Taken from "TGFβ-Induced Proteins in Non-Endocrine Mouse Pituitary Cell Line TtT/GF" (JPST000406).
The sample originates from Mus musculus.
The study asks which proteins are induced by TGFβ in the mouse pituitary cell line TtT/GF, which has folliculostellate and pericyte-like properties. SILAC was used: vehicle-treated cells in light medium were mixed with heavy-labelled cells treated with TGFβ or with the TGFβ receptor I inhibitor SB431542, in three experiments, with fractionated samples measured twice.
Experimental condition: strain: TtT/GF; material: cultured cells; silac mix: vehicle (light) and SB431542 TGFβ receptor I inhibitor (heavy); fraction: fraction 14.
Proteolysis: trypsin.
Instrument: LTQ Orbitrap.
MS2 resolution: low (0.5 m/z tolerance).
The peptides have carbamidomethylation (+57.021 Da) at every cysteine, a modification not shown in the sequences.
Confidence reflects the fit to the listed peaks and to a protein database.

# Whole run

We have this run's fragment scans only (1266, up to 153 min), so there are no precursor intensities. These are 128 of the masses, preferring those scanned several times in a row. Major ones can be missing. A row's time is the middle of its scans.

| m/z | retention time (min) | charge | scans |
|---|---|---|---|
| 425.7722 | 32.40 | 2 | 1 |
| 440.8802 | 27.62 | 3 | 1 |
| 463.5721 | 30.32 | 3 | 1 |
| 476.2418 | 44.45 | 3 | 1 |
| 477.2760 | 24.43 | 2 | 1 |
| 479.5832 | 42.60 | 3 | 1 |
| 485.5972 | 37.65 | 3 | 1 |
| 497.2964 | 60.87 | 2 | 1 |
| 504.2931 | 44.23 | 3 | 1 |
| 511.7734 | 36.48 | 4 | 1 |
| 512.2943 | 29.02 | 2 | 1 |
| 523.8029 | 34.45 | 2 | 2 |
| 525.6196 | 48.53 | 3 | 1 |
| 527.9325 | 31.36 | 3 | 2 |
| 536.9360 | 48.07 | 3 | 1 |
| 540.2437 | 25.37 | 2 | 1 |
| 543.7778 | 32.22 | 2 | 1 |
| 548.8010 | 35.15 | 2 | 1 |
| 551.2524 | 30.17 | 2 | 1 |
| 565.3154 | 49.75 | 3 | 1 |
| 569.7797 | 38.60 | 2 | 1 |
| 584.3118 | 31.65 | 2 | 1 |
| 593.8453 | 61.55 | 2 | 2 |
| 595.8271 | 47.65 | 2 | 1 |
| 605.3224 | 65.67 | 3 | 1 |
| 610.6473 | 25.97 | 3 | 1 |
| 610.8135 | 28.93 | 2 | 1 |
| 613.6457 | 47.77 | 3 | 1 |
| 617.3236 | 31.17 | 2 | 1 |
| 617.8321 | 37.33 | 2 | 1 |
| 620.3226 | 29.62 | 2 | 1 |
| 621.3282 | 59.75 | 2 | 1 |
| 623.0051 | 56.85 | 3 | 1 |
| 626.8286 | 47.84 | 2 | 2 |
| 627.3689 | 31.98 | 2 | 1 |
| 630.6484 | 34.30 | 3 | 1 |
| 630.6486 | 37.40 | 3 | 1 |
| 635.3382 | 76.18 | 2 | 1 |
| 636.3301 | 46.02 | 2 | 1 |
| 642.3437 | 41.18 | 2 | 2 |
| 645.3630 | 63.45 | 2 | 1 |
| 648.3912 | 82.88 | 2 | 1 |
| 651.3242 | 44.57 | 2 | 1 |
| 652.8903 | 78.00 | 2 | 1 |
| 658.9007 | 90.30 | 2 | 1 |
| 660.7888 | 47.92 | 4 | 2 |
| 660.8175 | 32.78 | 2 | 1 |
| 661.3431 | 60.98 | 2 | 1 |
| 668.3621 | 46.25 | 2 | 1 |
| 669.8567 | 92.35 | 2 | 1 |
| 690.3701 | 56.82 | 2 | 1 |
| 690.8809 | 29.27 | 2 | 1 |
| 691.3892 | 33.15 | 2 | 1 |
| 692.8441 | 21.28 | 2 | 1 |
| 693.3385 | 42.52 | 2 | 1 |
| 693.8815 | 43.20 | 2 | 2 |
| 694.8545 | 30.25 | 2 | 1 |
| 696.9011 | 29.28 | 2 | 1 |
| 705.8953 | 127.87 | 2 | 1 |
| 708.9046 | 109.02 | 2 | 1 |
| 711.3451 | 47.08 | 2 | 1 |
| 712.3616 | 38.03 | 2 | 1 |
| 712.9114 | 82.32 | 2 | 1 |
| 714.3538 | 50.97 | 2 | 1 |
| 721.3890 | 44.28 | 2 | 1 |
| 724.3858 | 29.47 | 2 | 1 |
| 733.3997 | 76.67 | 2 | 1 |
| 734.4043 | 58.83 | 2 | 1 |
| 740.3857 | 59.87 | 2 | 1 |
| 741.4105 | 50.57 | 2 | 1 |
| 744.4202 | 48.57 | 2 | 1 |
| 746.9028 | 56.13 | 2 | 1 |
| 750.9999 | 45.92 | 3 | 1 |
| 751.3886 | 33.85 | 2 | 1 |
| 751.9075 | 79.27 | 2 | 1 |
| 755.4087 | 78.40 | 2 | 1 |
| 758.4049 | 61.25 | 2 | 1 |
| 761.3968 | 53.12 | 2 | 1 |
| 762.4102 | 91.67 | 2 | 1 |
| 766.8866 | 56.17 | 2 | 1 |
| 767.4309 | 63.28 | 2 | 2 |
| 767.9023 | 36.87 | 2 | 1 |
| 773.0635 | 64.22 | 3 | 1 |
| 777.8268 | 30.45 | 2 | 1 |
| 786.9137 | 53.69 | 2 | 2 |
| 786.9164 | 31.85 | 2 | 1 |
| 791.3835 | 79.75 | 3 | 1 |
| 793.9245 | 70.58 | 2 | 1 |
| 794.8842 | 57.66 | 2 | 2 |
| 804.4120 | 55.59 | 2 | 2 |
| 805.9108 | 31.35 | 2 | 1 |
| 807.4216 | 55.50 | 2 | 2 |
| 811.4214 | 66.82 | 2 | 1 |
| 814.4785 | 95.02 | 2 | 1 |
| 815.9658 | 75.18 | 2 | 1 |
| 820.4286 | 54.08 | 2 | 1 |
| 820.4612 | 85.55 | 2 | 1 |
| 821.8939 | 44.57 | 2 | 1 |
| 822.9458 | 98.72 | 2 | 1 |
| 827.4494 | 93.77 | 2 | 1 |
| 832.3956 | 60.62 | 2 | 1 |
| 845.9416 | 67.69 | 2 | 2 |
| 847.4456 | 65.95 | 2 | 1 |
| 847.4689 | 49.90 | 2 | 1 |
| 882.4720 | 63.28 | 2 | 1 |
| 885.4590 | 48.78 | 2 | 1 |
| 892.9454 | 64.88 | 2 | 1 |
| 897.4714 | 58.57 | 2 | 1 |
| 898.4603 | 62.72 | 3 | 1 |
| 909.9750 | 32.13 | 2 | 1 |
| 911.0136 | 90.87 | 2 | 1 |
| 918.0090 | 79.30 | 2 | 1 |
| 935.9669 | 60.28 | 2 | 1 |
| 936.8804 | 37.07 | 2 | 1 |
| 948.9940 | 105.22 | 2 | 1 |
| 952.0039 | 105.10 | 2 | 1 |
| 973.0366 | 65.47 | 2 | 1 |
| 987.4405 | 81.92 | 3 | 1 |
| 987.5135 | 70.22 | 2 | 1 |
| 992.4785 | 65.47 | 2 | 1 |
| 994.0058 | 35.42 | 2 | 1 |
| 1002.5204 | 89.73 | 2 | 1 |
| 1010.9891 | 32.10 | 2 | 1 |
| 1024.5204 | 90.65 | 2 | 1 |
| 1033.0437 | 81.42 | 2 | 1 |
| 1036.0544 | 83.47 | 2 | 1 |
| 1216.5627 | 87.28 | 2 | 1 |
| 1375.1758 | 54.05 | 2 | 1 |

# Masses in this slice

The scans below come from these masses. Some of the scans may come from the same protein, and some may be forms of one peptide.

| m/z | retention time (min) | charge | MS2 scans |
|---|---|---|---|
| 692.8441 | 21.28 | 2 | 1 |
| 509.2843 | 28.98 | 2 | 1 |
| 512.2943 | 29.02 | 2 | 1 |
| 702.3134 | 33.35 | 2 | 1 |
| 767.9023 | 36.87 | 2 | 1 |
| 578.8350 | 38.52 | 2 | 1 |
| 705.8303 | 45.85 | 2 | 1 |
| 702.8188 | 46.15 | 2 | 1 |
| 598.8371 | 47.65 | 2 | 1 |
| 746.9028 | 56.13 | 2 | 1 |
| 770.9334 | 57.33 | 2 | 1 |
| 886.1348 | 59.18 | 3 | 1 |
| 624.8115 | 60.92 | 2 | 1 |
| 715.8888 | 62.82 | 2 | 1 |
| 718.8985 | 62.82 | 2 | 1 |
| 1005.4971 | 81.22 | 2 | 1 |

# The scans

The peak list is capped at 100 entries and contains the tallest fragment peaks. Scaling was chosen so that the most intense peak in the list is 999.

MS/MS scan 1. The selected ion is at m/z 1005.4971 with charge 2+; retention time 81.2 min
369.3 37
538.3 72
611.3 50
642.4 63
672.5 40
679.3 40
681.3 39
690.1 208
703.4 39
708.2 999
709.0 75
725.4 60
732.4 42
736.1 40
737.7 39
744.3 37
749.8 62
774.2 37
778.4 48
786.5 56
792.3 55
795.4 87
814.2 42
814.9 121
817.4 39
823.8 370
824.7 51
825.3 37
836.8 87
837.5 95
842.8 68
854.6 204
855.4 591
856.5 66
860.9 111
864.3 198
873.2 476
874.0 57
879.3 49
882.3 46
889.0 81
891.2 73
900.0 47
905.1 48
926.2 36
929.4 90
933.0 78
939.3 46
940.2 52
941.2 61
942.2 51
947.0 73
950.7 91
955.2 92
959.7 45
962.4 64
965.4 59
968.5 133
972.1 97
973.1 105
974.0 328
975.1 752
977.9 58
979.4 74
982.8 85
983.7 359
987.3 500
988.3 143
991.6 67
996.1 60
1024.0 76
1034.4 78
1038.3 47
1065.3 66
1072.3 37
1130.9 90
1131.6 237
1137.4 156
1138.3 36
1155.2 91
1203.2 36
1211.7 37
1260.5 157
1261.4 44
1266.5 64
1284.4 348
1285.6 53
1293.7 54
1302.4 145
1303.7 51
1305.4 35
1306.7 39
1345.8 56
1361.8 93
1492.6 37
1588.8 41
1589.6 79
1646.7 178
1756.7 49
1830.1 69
Candidate: TYVGPMTEYLFPGYHTK[Label:13C(6)]
Match confidence: confident
Could also be: none in contention
From: Multifunctional procollagen lysine hydroxylase and glycosyltransferase LH3 (Plod3, Q9R0E1)
Matched peaks: {"y5": 611.3, "y11^2": 681.3, "y6": 708.2, "y6 isotope": 709.0, "b7-H2O": 732.4, "y13^2": 795.4, "y14-H2O^2": 814.9, "y14^2": 823.8, "y7": 855.4, "y7 isotope": 856.5, "y15-H2O^2": 864.3, "y15^2": 873.2, "b8": 879.3, "b16^2": 929.4, "y16^2": 955.2, "y8": 968.5, "y9": 1131.6, "b10-H2O": 1137.4, "b10-H2O isotope": 1138.3, "y10": 1260.5, "y10 isotope": 1261.4, "b11-H2O": 1284.4, "b11": 1302.4, "y11": 1361.8, "y12": 1492.6, "y13": 1589.6, "y14": 1646.7, "b15": 1756.7}

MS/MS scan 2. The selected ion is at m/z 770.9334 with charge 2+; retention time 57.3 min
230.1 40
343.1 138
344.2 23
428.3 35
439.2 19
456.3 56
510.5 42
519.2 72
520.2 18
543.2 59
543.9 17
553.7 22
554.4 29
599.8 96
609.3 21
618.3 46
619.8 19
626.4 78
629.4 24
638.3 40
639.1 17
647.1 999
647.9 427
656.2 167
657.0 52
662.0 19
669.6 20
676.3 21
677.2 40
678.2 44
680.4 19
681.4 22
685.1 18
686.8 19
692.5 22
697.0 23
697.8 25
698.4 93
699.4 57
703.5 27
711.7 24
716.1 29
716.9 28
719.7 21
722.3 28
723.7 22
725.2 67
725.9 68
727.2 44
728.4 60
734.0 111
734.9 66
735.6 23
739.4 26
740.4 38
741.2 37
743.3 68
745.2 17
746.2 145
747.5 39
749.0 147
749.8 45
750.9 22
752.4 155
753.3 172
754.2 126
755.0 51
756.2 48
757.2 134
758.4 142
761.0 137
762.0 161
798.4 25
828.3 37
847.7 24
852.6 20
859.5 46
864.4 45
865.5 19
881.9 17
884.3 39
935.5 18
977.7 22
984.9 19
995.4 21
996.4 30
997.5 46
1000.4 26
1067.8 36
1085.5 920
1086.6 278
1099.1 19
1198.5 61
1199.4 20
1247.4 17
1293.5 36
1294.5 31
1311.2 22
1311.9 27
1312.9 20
Candidate: TQLLPELQVSHNR[Label:13C(6)]
Match confidence: confident
Could also be: none in contention
From: Importin-11 (Ipo11, Q8K2V6)
Matched peaks: {"b2": 230.1, "b3": 343.1, "b4": 456.3, "y4": 519.2, "y4 isotope": 520.2, "y10^2": 599.8, "y5": 618.3, "y11^2": 656.2, "y6": 746.2, "precursor-H2O^2": 762.0, "y9": 1085.5, "y9 isotope": 1086.6, "y10": 1198.5, "y10 isotope": 1199.4}

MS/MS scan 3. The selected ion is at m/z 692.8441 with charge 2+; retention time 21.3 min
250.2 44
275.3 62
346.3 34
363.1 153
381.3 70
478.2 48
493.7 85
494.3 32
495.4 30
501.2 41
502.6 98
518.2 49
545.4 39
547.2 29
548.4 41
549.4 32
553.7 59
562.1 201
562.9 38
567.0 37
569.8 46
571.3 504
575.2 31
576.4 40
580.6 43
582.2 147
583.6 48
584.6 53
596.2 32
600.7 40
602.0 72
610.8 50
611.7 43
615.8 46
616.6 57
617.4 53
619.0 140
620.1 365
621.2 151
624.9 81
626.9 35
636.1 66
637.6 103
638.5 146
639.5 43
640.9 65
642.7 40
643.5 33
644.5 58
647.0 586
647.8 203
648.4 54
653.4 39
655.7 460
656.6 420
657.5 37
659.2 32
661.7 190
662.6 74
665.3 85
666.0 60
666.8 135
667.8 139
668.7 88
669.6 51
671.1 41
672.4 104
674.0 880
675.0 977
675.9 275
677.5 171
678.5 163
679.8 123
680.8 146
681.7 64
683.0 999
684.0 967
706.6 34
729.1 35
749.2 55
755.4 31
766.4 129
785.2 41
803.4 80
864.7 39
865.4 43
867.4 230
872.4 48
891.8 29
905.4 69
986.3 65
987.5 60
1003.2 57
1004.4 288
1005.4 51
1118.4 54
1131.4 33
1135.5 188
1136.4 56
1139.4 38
Candidate: NEHHTALSNMPK[Label:13C(6)]
Match confidence: confident
Could also be: none in contention
From: Leucyl-cystinyl aminopeptidase (Lnpep, Q8C129)
Matched peaks: {"y2": 250.2, "y3-H2O or b3-H2O": 363.1, "y4-NH3": 478.2, "y9-H2O^2 or b9-H2O^2": 493.7, "b4-NH3": 501.2, "y9^2 or b9^2": 502.6, "b4": 518.2, "y10^2": 571.3, "y5": 582.2, "y7": 766.4, "b7": 803.4, "y8": 867.4, "b8-H2O": 872.4, "y9 or b9": 1004.4, "b10-NH3": 1118.4, "b10": 1135.5, "b10 isotope": 1136.4}

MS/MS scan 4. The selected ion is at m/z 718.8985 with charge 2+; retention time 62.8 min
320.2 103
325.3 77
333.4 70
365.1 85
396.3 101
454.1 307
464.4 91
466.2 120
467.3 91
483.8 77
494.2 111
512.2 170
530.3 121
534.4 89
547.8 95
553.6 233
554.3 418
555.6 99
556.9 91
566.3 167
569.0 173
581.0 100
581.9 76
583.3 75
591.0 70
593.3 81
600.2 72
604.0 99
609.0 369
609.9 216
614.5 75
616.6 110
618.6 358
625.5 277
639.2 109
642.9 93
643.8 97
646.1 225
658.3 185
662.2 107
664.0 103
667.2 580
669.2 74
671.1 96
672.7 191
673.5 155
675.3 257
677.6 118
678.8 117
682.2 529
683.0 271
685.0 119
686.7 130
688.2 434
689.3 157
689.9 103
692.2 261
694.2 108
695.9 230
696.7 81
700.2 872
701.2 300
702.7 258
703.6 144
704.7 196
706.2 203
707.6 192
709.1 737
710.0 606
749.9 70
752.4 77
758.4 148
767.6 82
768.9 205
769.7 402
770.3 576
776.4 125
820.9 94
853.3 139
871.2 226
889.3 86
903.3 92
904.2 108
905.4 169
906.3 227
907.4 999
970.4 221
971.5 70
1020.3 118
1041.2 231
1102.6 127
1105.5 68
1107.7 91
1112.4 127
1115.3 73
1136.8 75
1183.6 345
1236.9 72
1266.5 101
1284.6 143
Candidate: SLESLHGFVAAATK[Label:13C(6)]
Match confidence: confident
Could also be: none in contention
From: Plectin (Plec, Q9QXS1)
Matched peaks: {"y3": 325.3, "y4": 396.3, "y9^2": 454.1, "b5-H2O": 512.2, "b5": 530.3, "y11^2": 554.3, "y6": 566.3, "y12^2": 618.6, "a6": 639.2, "b6": 667.2, "y13^2": 675.3, "b7-H2O": 706.2, "y8-H2O": 752.4, "y8": 770.3, "b8-H2O": 853.3, "b8": 871.2, "y9": 907.4, "b9": 970.4, "b9 isotope": 971.5, "y11": 1107.7, "b11": 1112.4, "b12": 1183.6, "b13-H2O": 1266.5, "b13": 1284.6}

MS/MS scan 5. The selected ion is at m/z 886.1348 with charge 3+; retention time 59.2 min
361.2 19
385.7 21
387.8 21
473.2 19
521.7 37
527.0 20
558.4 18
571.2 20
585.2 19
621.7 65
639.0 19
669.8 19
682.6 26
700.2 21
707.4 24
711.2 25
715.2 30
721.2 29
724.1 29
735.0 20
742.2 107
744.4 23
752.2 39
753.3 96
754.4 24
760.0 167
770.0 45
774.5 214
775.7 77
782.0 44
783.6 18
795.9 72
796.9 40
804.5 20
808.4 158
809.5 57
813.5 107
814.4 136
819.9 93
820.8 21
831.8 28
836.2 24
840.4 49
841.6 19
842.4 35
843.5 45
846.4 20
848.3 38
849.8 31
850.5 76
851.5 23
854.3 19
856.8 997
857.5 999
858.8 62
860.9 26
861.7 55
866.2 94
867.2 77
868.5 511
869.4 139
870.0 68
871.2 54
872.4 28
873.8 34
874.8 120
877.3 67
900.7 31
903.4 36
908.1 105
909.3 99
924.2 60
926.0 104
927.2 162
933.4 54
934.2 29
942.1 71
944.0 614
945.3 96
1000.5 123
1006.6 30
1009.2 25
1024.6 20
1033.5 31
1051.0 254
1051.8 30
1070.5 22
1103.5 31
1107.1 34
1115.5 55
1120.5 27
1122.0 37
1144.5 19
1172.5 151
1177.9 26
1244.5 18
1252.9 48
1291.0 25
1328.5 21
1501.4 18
Candidate: SLINQTLSSPPPPHGDLGAPQNPNAK[Label:13C(6)]
Match confidence: confident
Could also be: none in contention
From: Integrin beta-4 (Itgb4, A2A863)
Matched peaks: {"b7-NH3": 753.3, "b7-NH3 isotope": 754.4, "y15^2": 760.0, "y7": 774.5, "y7 isotope": 775.7, "y16^2": 808.4, "b8-NH3": 840.4, "b8-NH3 isotope": 841.6, "y17^2": 856.8, "b19^2": 942.1, "y19^2": 944.0, "y20^2": 1000.5, "y21^2": 1051.0, "y23^2": 1172.5}

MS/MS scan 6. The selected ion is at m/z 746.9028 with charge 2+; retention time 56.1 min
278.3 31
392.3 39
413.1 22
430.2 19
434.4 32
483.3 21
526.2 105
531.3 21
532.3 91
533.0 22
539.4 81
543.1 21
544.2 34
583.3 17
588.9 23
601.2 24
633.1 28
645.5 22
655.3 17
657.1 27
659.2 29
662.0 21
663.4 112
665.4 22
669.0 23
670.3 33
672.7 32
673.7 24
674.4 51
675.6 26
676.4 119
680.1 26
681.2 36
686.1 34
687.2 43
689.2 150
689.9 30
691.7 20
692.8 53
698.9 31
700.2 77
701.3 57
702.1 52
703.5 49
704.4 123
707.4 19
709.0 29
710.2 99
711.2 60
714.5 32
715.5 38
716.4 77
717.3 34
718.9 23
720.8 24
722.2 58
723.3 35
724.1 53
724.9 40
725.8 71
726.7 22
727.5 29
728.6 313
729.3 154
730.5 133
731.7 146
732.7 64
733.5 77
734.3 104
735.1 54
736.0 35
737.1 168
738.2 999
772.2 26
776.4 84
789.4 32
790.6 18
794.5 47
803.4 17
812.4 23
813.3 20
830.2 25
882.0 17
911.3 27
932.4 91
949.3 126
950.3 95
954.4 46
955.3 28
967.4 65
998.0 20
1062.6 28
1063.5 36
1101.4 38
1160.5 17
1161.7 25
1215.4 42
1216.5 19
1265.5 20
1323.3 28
Candidate: QVSDMGVIHPLYK[Label:13C(6)]
Match confidence: confident
Could also be: none in contention
From: Beta-sarcoglycan (Sgcb, P82349)
Matched peaks: {"b4-NH3": 413.1, "y4": 526.2, "y9^2": 532.3, "b5-H2O": 543.1, "b5-NH3": 544.2, "b6-NH3": 601.2, "y5": 663.4, "a7": 689.2, "b7-NH3": 700.2, "precursor-H2O^2": 738.2, "y6": 776.4, "b8-H2O": 812.4, "b8": 830.2, "y8": 932.4, "b9-H2O": 949.3, "b9": 967.4, "y9": 1063.5, "y11": 1265.5}

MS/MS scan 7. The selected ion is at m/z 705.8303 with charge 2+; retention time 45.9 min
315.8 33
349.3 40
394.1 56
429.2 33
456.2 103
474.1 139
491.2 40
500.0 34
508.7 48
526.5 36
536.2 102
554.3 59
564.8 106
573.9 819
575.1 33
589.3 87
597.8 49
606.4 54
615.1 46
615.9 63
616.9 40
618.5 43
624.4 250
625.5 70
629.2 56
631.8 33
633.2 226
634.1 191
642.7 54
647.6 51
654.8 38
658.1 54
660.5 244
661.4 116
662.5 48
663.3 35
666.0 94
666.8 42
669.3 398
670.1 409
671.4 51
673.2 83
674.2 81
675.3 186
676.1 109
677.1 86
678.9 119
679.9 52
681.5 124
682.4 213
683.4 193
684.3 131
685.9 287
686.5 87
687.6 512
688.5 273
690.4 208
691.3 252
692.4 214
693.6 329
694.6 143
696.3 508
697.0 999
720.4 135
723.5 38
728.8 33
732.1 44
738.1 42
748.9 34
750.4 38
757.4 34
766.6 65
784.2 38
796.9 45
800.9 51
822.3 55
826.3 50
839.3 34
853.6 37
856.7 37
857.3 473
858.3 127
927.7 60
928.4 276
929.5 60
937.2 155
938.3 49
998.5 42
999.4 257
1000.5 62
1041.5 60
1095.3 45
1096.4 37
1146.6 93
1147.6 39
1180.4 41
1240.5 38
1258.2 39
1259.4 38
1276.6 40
Candidate: YTFAAHMDGTYK[Label:13C(6)]
Match confidence: confident
Could also be: none in contention
From: Transmembrane emp24 domain-containing protein 2 (Tmed2, Q9R0Q3)
Matched peaks: {"b3-H2O": 394.1, "y4-H2O": 456.2, "y4": 474.1, "b5-H2O": 536.2, "b5": 554.3, "y10-H2O^2": 564.8, "y10^2": 573.9, "y5": 589.3, "y11^2": 624.4, "b6-H2O": 673.2, "b6": 691.3, "precursor-H2O^2": 697.0, "b7": 822.3, "y7-H2O": 839.3, "y7": 857.3, "y7 isotope": 858.3, "y8": 928.4, "y8 isotope": 929.5, "b8": 937.2, "b8 isotope": 938.3, "y9": 999.4, "y9 isotope": 1000.5, "b10": 1095.3, "b10 isotope": 1096.4, "y10": 1146.6, "y10 isotope": 1147.6, "b11-H2O": 1240.5}

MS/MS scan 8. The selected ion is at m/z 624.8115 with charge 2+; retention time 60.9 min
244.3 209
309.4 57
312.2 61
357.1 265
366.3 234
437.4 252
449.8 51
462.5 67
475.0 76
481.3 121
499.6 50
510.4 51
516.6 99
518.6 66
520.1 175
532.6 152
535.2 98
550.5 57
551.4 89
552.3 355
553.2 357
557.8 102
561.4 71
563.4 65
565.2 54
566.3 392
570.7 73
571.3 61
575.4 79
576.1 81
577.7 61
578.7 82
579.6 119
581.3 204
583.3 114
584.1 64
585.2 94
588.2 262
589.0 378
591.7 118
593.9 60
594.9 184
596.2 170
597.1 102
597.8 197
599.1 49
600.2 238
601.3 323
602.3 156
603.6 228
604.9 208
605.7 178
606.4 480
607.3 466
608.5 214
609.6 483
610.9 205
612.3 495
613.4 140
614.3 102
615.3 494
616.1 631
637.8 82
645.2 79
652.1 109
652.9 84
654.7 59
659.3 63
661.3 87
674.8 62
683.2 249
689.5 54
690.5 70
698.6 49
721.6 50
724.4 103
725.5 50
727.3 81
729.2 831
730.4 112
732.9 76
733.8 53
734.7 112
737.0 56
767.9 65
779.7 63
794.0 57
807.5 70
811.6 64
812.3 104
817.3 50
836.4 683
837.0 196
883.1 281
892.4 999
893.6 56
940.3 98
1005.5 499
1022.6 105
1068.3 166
Candidate: GWLYYEAGQR[Label:13C(6)]
Match confidence: confident
Could also be: none in contention
From: Plectin (Plec, Q9QXS1)
Matched peaks: {"b2": 244.3, "b3": 357.1, "y3": 366.3, "y4": 437.4, "b4": 520.1, "y5": 566.3, "precursor-H2O^2": 616.1, "b5": 683.2, "y6": 729.2, "y6 isotope": 730.4, "b6": 812.3, "y7": 892.4, "y7 isotope": 893.6, "b8": 940.3, "y8": 1005.5, "b9": 1068.3}

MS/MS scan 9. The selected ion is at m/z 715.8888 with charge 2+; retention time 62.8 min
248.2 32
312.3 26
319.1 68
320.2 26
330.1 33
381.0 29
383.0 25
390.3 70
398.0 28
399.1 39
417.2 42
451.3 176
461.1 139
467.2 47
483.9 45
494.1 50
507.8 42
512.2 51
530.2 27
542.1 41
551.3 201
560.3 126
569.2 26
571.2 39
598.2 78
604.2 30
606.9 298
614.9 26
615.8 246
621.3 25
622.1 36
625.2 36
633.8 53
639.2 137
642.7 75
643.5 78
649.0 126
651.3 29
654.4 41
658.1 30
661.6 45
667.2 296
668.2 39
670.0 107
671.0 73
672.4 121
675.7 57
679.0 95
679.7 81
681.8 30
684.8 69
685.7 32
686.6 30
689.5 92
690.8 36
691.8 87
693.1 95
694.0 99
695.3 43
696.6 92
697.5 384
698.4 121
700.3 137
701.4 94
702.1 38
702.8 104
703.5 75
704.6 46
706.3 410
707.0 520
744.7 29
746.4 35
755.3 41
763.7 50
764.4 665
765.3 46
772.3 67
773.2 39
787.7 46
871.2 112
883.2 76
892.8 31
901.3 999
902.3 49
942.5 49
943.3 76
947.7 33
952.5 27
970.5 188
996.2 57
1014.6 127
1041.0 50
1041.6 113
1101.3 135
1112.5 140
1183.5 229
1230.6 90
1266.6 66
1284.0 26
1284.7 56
Relative to scan 4, the neutral mass is about 6.02 Da lighter. Shared peaks include scan 4's b5, b6, b8, b9, b11, b12 and b13. Moved by the same mass: scan 4's y3 to 319.1, y4 to 390.3, y6 to 560.3, y8 to 764.4, y9 to 901.3.
Candidate: SLESLHGFVAAATK
Match confidence: confident
Could also be: none in contention
From: Plectin (Plec, Q9QXS1)
Matched peaks: {"y2": 248.2, "y3": 319.1, "b3": 330.1, "y4": 390.3, "b4-H2O": 399.1, "b4": 417.2, "y9^2": 451.3, "y5": 461.1, "b5-H2O": 512.2, "b5": 530.2, "y11^2": 551.3, "y6": 560.3, "y12-H2O^2": 606.9, "y12^2": 615.8, "a6": 639.2, "b6-H2O": 649.0, "b6": 667.2, "b6 isotope": 668.2, "y13^2": 672.4, "precursor-H2O^2": 707.0, "y8-H2O": 746.4, "y8": 764.4, "y8 isotope": 765.3, "b8": 871.2, "y9": 901.3, "y9 isotope": 902.3, "b9-H2O": 952.5, "b9": 970.5, "y10": 1014.6, "b10": 1041.6, "y11": 1101.3, "b11": 1112.5, "b12": 1183.5, "y12": 1230.6, "b13-H2O": 1266.6, "b13": 1284.7}

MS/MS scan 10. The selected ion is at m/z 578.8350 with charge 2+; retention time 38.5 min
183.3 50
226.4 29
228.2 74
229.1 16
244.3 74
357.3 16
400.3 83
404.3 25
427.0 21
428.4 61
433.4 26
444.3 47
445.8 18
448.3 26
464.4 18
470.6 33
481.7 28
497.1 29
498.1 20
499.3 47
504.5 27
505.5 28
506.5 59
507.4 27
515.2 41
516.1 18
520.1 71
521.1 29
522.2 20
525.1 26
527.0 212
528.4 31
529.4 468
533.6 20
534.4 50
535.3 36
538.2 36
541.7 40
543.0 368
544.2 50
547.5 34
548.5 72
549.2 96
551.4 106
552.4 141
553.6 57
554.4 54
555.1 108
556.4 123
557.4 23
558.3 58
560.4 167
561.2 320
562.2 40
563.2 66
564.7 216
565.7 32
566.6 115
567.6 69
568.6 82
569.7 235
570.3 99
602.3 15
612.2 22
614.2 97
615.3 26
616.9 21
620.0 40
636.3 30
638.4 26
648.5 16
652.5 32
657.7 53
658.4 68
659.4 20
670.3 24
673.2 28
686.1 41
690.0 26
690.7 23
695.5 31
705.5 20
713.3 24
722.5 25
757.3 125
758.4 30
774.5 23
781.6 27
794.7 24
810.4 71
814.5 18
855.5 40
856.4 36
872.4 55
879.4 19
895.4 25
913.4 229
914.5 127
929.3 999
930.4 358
Candidate: VKGDVDVTVPK
Match confidence: doubtful
Could also be: VKGDVDVSLPK - doubtful
Another sequence also explains some of the peaks.
From: AHNAK nucleoprotein (Ahnak, E9Q616), if the peptide is right
Matched peaks (first sequence): {"b4": 400.3, "y4": 444.3, "b5": 499.3, "y10^2": 529.4, "y5": 543.0, "y5 isotope": 544.2, "precursor-H2O^2": 569.7, "b6": 614.2, "b6 isotope": 615.3, "y6": 658.4, "y6 isotope": 659.4, "b7": 713.3, "y7": 757.3, "y7 isotope": 758.4, "y8": 872.4, "b9-H2O": 895.4, "b9": 913.4, "b9 isotope": 914.5, "y9": 929.3, "y9 isotope": 930.4}

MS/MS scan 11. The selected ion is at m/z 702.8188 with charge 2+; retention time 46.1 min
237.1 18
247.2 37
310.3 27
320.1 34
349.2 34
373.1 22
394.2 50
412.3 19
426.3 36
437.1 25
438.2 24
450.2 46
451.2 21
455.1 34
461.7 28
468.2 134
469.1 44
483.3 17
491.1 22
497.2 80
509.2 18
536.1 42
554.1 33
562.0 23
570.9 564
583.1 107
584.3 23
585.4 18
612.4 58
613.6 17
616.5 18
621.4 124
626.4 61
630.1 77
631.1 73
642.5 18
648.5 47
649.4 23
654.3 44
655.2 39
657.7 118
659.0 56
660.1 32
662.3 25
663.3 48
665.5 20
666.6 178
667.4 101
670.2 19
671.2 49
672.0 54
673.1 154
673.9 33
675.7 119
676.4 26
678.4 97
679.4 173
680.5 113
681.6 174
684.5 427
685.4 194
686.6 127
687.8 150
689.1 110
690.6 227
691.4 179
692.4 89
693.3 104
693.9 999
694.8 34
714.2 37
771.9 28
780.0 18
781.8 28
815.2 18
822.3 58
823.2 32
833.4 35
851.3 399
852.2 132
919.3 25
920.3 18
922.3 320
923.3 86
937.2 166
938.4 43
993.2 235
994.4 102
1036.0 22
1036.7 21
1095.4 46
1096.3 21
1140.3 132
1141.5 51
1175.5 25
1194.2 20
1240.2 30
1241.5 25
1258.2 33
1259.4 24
Relative to scan 7, this peptide measures about 6.02 Da lighter. The peaks in common include that scan's b5, b7, b8 and b10. Moved by the same mass: that scan's y4 to 468.2, y5 to 583.1, y7 to 851.3, y8 to 922.3, y9 to 993.2.
Candidate: YTFAAHMDGTYK
Match confidence: confident
Could also be: none in contention
From: Transmembrane emp24 domain-containing protein 2 (Tmed2, Q9R0Q3)
Matched peaks: {"y2": 310.3, "y4-H2O": 450.2, "a4": 455.1, "y4": 468.2, "y4 isotope": 469.1, "y9^2": 497.2, "b5-H2O": 536.1, "b5": 554.1, "y10^2": 570.9, "y5": 583.1, "y5 isotope": 584.3, "y11^2": 621.4, "b6-H2O": 673.1, "precursor-H2O^2": 693.9, "y6": 714.2, "b7": 822.3, "b7 isotope": 823.2, "y7-H2O": 833.4, "y7": 851.3, "y7 isotope": 852.2, "b8-H2O": 919.3, "b8-H2O isotope": 920.3, "y8": 922.3, "y8 isotope": 923.3, "b8": 937.2, "b8 isotope": 938.4, "y9": 993.2, "b10": 1095.4, "b10 isotope": 1096.3, "y10": 1140.3}

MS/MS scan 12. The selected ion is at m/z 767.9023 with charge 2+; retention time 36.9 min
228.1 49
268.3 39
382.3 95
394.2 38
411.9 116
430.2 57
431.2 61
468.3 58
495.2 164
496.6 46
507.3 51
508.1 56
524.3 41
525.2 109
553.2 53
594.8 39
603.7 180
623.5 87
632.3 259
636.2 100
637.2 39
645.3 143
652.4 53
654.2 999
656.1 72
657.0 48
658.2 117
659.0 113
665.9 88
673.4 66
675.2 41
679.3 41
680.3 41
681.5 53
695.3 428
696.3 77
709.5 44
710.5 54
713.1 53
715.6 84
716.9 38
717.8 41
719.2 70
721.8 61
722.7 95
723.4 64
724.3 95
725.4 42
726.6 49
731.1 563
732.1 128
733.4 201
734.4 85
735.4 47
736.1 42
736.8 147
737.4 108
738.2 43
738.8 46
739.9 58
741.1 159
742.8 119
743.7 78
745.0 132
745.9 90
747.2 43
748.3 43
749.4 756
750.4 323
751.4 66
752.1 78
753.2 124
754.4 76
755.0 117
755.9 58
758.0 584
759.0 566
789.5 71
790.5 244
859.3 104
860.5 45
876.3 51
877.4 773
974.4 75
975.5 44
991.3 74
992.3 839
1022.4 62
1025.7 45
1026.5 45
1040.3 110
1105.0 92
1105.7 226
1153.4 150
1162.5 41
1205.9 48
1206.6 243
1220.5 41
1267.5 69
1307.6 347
Candidate: NITTIDSGTHLNSR[Label:13C(6)]
Match confidence: confident
Could also be: none in contention
From: Periplakin (Ppl, Q9R269)
Matched peaks: {"b2": 228.1, "y2": 268.3, "y3": 382.3, "b4": 430.2, "y4": 495.2, "y9^2": 496.6, "b5-H2O": 525.2, "y11^2": 603.7, "y5": 632.3, "y12-H2O^2": 645.3, "y12^2": 654.2, "b6": 658.2, "y6": 733.4, "y6 isotope": 734.4, "y7": 790.5, "y8": 877.4, "y9-H2O": 974.4, "y9": 992.3, "b10-H2O": 1022.4, "b11": 1153.4, "y11": 1206.6, "b12": 1267.5, "y12": 1307.6}

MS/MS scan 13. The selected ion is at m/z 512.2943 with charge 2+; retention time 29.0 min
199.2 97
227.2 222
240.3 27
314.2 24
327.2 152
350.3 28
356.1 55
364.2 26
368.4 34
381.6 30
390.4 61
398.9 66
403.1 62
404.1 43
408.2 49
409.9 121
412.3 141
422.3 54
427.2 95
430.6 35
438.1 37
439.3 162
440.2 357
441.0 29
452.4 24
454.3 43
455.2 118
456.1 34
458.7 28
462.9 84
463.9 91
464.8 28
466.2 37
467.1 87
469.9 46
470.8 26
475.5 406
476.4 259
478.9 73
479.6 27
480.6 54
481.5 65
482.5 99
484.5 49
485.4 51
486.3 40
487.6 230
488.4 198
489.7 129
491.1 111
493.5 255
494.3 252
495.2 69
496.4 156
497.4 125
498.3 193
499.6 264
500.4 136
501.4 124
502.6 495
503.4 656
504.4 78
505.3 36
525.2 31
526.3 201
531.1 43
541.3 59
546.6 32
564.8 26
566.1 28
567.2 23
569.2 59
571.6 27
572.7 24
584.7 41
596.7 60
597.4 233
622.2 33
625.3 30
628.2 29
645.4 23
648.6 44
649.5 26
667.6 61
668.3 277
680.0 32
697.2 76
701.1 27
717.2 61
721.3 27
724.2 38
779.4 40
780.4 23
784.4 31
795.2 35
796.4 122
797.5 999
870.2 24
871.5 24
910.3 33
Candidate: LLEAAAQSSK[Label:13C(6)]
Match confidence: confident
Could also be: none in contention
From: Plectin (Plec, Q9QXS1)
Matched peaks: {"a2": 199.2, "b2": 227.2, "y2": 240.3, "y3": 327.2, "b3": 356.1, "b4": 427.2, "y4": 455.2, "y4 isotope": 456.1, "b5": 498.3, "precursor-H2O^2": 503.4, "y5": 526.3, "y6": 597.4, "y7": 668.3, "y8-H2O": 779.4, "b8": 784.4, "y8": 797.5, "b9": 871.5}

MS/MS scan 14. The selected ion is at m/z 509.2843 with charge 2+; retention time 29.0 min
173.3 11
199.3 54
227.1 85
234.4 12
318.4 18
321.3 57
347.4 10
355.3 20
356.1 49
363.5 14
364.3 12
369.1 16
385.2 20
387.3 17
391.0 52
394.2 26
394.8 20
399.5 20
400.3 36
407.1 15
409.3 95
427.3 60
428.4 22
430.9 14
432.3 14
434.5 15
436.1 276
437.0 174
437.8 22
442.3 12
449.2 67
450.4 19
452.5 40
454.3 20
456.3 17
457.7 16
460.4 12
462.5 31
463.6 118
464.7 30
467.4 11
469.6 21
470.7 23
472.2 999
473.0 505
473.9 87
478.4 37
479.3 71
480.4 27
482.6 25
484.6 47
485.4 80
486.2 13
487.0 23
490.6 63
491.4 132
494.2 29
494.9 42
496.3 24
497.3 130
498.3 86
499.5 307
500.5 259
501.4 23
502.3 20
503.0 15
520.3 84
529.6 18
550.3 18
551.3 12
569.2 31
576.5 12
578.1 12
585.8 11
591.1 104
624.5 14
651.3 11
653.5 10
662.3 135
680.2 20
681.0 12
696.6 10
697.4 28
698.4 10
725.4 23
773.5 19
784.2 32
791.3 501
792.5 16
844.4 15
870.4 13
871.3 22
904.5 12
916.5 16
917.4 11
Relative to scan 13, the neutral mass is about 6.02 Da lighter. The peaks in common include that scan's b2, b3, b4 and b9. Shifted by that mass: that scan's y3 to 321.3, y4 to 449.2, y5 to 520.3, y6 to 591.1, y7 to 662.3.
Candidate: LLEAAAQSSK
Match confidence: confident
Could also be: none in contention
From: Plectin (Plec, Q9QXS1)
Matched peaks: {"a2": 199.3, "b2": 227.1, "y3": 321.3, "b3": 356.1, "b4-H2O": 409.3, "b4": 427.3, "b4 isotope": 428.4, "y4": 449.2, "y5": 520.3, "b6": 569.2, "y6": 591.1, "y7": 662.3, "b7": 697.4, "b7 isotope": 698.4, "y8": 791.3, "y8 isotope": 792.5, "b9": 871.3}

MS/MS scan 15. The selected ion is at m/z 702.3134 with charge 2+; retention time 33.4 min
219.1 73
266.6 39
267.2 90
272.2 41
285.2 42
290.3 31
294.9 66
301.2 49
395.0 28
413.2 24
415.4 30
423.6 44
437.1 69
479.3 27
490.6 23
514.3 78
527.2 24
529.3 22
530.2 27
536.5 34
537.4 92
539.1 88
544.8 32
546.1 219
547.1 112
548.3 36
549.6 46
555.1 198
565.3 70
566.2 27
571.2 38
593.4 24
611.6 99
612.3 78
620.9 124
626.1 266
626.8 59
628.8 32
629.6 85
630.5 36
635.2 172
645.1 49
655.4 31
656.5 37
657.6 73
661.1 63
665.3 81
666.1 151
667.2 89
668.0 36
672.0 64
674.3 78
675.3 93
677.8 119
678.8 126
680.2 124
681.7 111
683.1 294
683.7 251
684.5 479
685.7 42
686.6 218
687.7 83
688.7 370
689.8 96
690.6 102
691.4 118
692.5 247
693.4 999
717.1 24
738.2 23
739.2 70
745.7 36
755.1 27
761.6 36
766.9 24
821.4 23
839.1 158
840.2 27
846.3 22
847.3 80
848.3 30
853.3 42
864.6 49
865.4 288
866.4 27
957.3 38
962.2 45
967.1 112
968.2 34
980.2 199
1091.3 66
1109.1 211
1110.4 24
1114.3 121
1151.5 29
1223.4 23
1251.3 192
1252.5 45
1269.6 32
Candidate: YMEDYHQFHK[Label:13C(6)]
Match confidence: confident
Could also be: none in contention
From: Periplakin (Ppl, Q9R269)
Matched peaks: {"b2": 294.9, "y3": 437.1, "b4": 539.1, "y8^2": 555.1, "y4": 565.3, "y4 isotope": 566.2, "y9^2": 620.9, "b9^2": 626.1, "precursor-H2O^2": 693.4, "b6": 839.1, "b6 isotope": 840.2, "y6": 865.4, "y6 isotope": 866.4, "b7": 967.1, "b7 isotope": 968.2, "y7": 980.2, "y8-H2O": 1091.3, "y8": 1109.1, "b8": 1114.3, "b9": 1251.3, "b9 isotope": 1252.5}

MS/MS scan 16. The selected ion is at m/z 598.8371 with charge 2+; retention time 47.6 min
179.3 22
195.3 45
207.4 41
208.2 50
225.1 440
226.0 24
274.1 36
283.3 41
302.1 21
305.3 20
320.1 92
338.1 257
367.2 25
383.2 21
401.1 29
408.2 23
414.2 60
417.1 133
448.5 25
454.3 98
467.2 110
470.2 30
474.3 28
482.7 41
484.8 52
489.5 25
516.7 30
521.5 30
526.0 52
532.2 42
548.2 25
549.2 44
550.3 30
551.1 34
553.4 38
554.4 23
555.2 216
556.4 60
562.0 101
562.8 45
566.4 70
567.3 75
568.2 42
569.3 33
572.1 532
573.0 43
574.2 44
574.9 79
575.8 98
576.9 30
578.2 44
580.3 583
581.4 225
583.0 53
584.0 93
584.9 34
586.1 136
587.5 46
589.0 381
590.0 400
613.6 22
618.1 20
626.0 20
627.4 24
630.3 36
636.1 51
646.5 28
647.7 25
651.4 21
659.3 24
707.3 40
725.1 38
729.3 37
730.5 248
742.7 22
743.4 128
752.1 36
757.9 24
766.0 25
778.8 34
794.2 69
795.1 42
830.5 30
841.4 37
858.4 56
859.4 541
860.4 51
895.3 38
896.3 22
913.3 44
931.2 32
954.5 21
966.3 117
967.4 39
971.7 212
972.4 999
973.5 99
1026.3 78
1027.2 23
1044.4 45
Candidate: SHLEYLSTLK[Label:13C(6)]
Match confidence: confident
Could also be: none in contention
From: Amino acid transporter heavy chain SLC3A2 (Slc3a2, P10852)
Matched peaks: {"b2": 225.1, "b3-H2O": 320.1, "b3": 338.1, "y3": 367.2, "y4": 454.3, "b4": 467.2, "y9^2": 555.2, "y5": 567.3, "precursor-H2O^2": 590.0, "b5": 630.3, "y6": 730.5, "b6": 743.4, "b7": 830.5, "y7": 859.4, "y7 isotope": 860.4, "b8-H2O": 913.3, "y8": 972.4, "y8 isotope": 973.5, "b9": 1044.4}

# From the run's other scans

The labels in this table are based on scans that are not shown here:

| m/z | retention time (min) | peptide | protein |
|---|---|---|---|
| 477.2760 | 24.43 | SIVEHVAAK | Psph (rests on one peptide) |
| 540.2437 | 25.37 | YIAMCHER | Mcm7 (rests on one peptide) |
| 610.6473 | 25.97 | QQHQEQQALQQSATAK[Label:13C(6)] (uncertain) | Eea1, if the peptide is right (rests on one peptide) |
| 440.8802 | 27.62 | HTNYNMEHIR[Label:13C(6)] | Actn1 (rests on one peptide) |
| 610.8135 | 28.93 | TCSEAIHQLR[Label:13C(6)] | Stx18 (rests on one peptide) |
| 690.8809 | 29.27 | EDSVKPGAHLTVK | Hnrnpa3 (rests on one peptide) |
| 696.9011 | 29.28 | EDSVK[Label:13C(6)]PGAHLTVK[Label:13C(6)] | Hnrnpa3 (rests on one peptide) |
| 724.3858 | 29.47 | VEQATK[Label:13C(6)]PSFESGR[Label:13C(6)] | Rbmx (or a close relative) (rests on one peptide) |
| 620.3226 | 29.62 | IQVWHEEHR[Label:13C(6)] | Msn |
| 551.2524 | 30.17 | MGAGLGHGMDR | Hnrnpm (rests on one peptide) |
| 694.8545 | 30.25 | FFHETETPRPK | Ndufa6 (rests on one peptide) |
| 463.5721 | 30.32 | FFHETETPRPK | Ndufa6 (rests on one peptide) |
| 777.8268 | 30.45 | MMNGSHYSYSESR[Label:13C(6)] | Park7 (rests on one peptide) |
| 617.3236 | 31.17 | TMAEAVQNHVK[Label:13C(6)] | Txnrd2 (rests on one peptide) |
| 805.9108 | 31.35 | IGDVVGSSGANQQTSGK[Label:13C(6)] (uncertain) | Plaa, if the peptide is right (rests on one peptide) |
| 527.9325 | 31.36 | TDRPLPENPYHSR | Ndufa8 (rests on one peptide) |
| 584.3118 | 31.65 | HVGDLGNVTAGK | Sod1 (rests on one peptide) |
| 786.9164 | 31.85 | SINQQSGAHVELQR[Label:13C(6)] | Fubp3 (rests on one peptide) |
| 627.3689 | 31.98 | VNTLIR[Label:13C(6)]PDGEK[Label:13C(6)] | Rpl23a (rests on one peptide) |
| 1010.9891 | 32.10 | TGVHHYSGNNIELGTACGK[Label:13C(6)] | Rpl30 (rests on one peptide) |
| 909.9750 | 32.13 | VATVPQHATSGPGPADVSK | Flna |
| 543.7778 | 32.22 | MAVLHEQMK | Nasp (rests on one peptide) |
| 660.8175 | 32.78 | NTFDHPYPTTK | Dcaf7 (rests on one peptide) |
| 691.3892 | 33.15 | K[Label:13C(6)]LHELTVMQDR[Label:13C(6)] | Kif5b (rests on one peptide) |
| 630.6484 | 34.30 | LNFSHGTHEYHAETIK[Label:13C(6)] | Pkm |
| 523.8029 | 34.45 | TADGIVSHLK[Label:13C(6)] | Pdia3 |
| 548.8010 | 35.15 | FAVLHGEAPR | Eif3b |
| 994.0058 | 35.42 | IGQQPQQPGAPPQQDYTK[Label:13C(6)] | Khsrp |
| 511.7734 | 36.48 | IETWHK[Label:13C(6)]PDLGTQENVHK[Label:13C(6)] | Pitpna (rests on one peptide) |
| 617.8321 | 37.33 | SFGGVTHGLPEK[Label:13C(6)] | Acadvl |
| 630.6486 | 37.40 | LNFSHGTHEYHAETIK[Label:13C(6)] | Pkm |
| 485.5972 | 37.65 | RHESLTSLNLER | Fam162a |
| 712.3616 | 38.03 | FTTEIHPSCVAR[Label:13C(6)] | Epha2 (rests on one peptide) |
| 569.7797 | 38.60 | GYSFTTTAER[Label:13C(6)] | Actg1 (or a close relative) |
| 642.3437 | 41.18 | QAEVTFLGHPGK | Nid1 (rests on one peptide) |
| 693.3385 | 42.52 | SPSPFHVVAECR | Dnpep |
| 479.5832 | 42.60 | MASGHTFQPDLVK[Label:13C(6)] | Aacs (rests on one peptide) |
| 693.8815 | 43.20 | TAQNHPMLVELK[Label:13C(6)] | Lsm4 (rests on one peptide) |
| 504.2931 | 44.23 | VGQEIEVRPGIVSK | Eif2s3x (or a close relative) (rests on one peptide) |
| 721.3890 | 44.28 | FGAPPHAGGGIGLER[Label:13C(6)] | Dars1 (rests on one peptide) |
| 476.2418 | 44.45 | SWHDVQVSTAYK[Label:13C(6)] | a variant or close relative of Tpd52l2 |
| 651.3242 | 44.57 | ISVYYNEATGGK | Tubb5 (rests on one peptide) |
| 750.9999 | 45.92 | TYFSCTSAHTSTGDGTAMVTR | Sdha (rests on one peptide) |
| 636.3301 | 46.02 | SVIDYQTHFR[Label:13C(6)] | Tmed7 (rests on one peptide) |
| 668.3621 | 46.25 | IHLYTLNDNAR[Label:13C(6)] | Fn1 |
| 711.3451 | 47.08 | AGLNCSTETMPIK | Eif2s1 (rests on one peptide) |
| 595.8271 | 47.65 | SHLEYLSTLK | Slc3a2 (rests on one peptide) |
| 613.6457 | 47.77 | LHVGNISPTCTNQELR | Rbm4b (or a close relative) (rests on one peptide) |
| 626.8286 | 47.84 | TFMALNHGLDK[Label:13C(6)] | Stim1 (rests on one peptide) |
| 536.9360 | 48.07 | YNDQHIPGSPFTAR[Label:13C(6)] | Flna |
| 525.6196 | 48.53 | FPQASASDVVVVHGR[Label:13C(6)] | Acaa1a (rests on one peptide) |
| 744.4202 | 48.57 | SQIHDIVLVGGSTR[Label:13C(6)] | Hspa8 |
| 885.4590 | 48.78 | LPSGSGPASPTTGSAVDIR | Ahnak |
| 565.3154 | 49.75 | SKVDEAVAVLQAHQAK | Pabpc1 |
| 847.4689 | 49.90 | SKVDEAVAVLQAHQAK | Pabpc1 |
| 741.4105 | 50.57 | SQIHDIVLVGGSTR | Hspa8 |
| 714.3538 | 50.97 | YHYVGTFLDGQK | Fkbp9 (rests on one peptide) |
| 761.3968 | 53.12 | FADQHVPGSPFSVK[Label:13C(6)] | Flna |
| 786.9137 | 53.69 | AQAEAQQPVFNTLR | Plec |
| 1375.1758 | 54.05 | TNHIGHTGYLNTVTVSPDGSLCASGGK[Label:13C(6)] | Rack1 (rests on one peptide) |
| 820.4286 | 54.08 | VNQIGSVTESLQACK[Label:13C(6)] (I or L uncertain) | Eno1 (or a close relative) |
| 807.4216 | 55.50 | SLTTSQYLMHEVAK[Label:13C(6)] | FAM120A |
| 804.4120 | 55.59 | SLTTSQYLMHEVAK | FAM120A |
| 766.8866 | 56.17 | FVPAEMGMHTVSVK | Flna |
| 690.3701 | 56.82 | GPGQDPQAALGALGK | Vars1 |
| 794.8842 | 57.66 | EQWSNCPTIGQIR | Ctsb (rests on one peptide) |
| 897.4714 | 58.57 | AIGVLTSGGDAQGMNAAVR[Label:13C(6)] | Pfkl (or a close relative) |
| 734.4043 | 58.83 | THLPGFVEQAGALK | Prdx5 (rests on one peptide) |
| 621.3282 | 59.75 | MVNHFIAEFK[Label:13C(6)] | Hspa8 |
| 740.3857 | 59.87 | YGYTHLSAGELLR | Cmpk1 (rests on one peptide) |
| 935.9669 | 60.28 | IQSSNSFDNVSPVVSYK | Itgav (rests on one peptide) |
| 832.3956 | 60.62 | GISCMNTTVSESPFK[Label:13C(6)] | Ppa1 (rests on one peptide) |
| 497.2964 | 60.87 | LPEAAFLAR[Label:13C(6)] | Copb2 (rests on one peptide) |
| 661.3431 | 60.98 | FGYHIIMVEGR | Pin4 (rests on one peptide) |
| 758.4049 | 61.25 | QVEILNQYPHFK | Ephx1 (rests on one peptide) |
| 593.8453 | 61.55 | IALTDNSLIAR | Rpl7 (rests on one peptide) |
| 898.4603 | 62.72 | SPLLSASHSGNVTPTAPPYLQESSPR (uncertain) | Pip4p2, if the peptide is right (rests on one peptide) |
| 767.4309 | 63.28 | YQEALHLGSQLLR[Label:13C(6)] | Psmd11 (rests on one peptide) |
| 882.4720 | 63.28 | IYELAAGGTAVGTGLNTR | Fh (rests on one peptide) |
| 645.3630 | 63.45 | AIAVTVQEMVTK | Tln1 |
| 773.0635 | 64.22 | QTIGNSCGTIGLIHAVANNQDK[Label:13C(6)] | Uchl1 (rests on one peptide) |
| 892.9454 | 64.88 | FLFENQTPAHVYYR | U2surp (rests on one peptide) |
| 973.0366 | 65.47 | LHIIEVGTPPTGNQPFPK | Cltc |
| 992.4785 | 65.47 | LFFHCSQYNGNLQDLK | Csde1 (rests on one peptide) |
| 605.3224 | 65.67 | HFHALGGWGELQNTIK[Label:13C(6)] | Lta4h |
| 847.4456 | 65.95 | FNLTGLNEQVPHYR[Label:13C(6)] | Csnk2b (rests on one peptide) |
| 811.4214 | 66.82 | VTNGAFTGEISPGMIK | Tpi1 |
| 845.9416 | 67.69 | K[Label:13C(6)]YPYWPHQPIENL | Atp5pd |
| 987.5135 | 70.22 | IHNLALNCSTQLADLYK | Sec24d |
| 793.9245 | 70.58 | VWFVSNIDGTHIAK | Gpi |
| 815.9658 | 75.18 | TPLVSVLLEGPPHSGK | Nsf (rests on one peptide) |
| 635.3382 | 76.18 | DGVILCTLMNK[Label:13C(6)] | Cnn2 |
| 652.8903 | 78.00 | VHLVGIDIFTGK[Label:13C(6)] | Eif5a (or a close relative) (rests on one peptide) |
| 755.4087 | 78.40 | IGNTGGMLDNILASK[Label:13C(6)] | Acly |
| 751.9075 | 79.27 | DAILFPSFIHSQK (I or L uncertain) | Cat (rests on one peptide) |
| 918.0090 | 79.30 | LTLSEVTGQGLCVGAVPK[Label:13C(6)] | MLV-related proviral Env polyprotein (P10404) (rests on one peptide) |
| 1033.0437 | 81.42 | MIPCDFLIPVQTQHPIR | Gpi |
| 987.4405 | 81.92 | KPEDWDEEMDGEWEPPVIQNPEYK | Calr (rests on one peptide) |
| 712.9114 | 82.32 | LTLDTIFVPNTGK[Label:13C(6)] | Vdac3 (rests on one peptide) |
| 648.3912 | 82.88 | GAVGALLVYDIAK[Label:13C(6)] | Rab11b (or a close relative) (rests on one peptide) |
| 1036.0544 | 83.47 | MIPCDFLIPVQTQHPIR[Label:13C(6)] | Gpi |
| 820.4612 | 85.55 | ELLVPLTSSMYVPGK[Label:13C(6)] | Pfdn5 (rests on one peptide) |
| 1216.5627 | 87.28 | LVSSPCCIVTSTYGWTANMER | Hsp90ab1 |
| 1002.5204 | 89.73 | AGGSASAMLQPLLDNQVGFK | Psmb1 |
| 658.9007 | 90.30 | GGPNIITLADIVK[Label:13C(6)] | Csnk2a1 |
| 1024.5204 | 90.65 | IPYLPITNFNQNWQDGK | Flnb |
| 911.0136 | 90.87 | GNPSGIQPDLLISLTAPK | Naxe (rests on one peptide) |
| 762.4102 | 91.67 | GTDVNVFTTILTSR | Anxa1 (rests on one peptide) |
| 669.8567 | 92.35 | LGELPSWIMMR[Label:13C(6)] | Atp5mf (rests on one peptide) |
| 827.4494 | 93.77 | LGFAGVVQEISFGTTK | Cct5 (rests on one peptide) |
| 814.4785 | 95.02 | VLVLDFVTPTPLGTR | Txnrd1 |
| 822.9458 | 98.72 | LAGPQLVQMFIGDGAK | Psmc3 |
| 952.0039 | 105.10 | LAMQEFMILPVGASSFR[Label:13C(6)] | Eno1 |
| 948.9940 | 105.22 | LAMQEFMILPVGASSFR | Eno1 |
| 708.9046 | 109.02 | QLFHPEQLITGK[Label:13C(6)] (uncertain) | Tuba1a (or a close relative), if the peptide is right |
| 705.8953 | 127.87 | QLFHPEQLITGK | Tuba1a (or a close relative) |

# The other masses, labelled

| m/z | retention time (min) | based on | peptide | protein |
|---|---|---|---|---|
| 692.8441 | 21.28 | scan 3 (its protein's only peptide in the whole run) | NEHHTALSNMPK[Label:13C(6)] | Lnpep (rests on one peptide) |
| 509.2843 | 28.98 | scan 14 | LLEAAAQSSK | Plec |
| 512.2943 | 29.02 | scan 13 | LLEAAAQSSK[Label:13C(6)] | Plec |
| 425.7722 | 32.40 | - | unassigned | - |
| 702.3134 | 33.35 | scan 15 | YMEDYHQFHK[Label:13C(6)] | Ppl |
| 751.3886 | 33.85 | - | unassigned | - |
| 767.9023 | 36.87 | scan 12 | NITTIDSGTHLNSR[Label:13C(6)] | Ppl |
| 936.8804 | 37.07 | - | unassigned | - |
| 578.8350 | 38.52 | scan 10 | VKGDVDVTVPK (only a guess) | Ahnak, if the peptide is right |
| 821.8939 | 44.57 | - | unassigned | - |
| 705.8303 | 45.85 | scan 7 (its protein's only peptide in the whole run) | YTFAAHMDGTYK[Label:13C(6)] | Tmed2 (rests on one peptide) |
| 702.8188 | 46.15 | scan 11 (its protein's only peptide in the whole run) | YTFAAHMDGTYK | Tmed2 (rests on one peptide) |
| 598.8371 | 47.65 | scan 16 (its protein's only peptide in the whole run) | SHLEYLSTLK[Label:13C(6)] | Slc3a2 (rests on one peptide) |
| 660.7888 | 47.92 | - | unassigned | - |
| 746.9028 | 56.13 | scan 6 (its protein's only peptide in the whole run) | QVSDMGVIHPLYK[Label:13C(6)] | Sgcb (rests on one peptide) |
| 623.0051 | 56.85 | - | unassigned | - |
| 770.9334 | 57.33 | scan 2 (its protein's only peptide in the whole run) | TQLLPELQVSHNR[Label:13C(6)] | Ipo11 (rests on one peptide) |
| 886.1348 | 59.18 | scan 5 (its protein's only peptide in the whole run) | SLINQTLSSPPPPHGDLGAPQNPNAK[Label:13C(6)] | Itgb4 (rests on one peptide) |
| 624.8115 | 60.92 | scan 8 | GWLYYEAGQR[Label:13C(6)] | Plec |
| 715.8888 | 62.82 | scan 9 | SLESLHGFVAAATK | Plec |
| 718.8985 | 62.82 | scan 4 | SLESLHGFVAAATK[Label:13C(6)] | Plec |
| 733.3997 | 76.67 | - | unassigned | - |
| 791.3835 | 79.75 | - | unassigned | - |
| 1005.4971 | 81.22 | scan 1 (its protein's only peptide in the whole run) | TYVGPMTEYLFPGYHTK[Label:13C(6)] | Plod3 (rests on one peptide) |

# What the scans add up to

- Scans 4, 8, 9, 13 and 14: 3 peptides of Plectin (Plec, Q9QXS1). These scans cover residues 759-772, 4521-4530 and 4607-4616 of its 4691 residues.
- Scans 12 and 15: 2 peptides of Periplakin (Ppl, Q9R269). These scans cover residues 316-325 and 1597-1610 of its 1755 residues.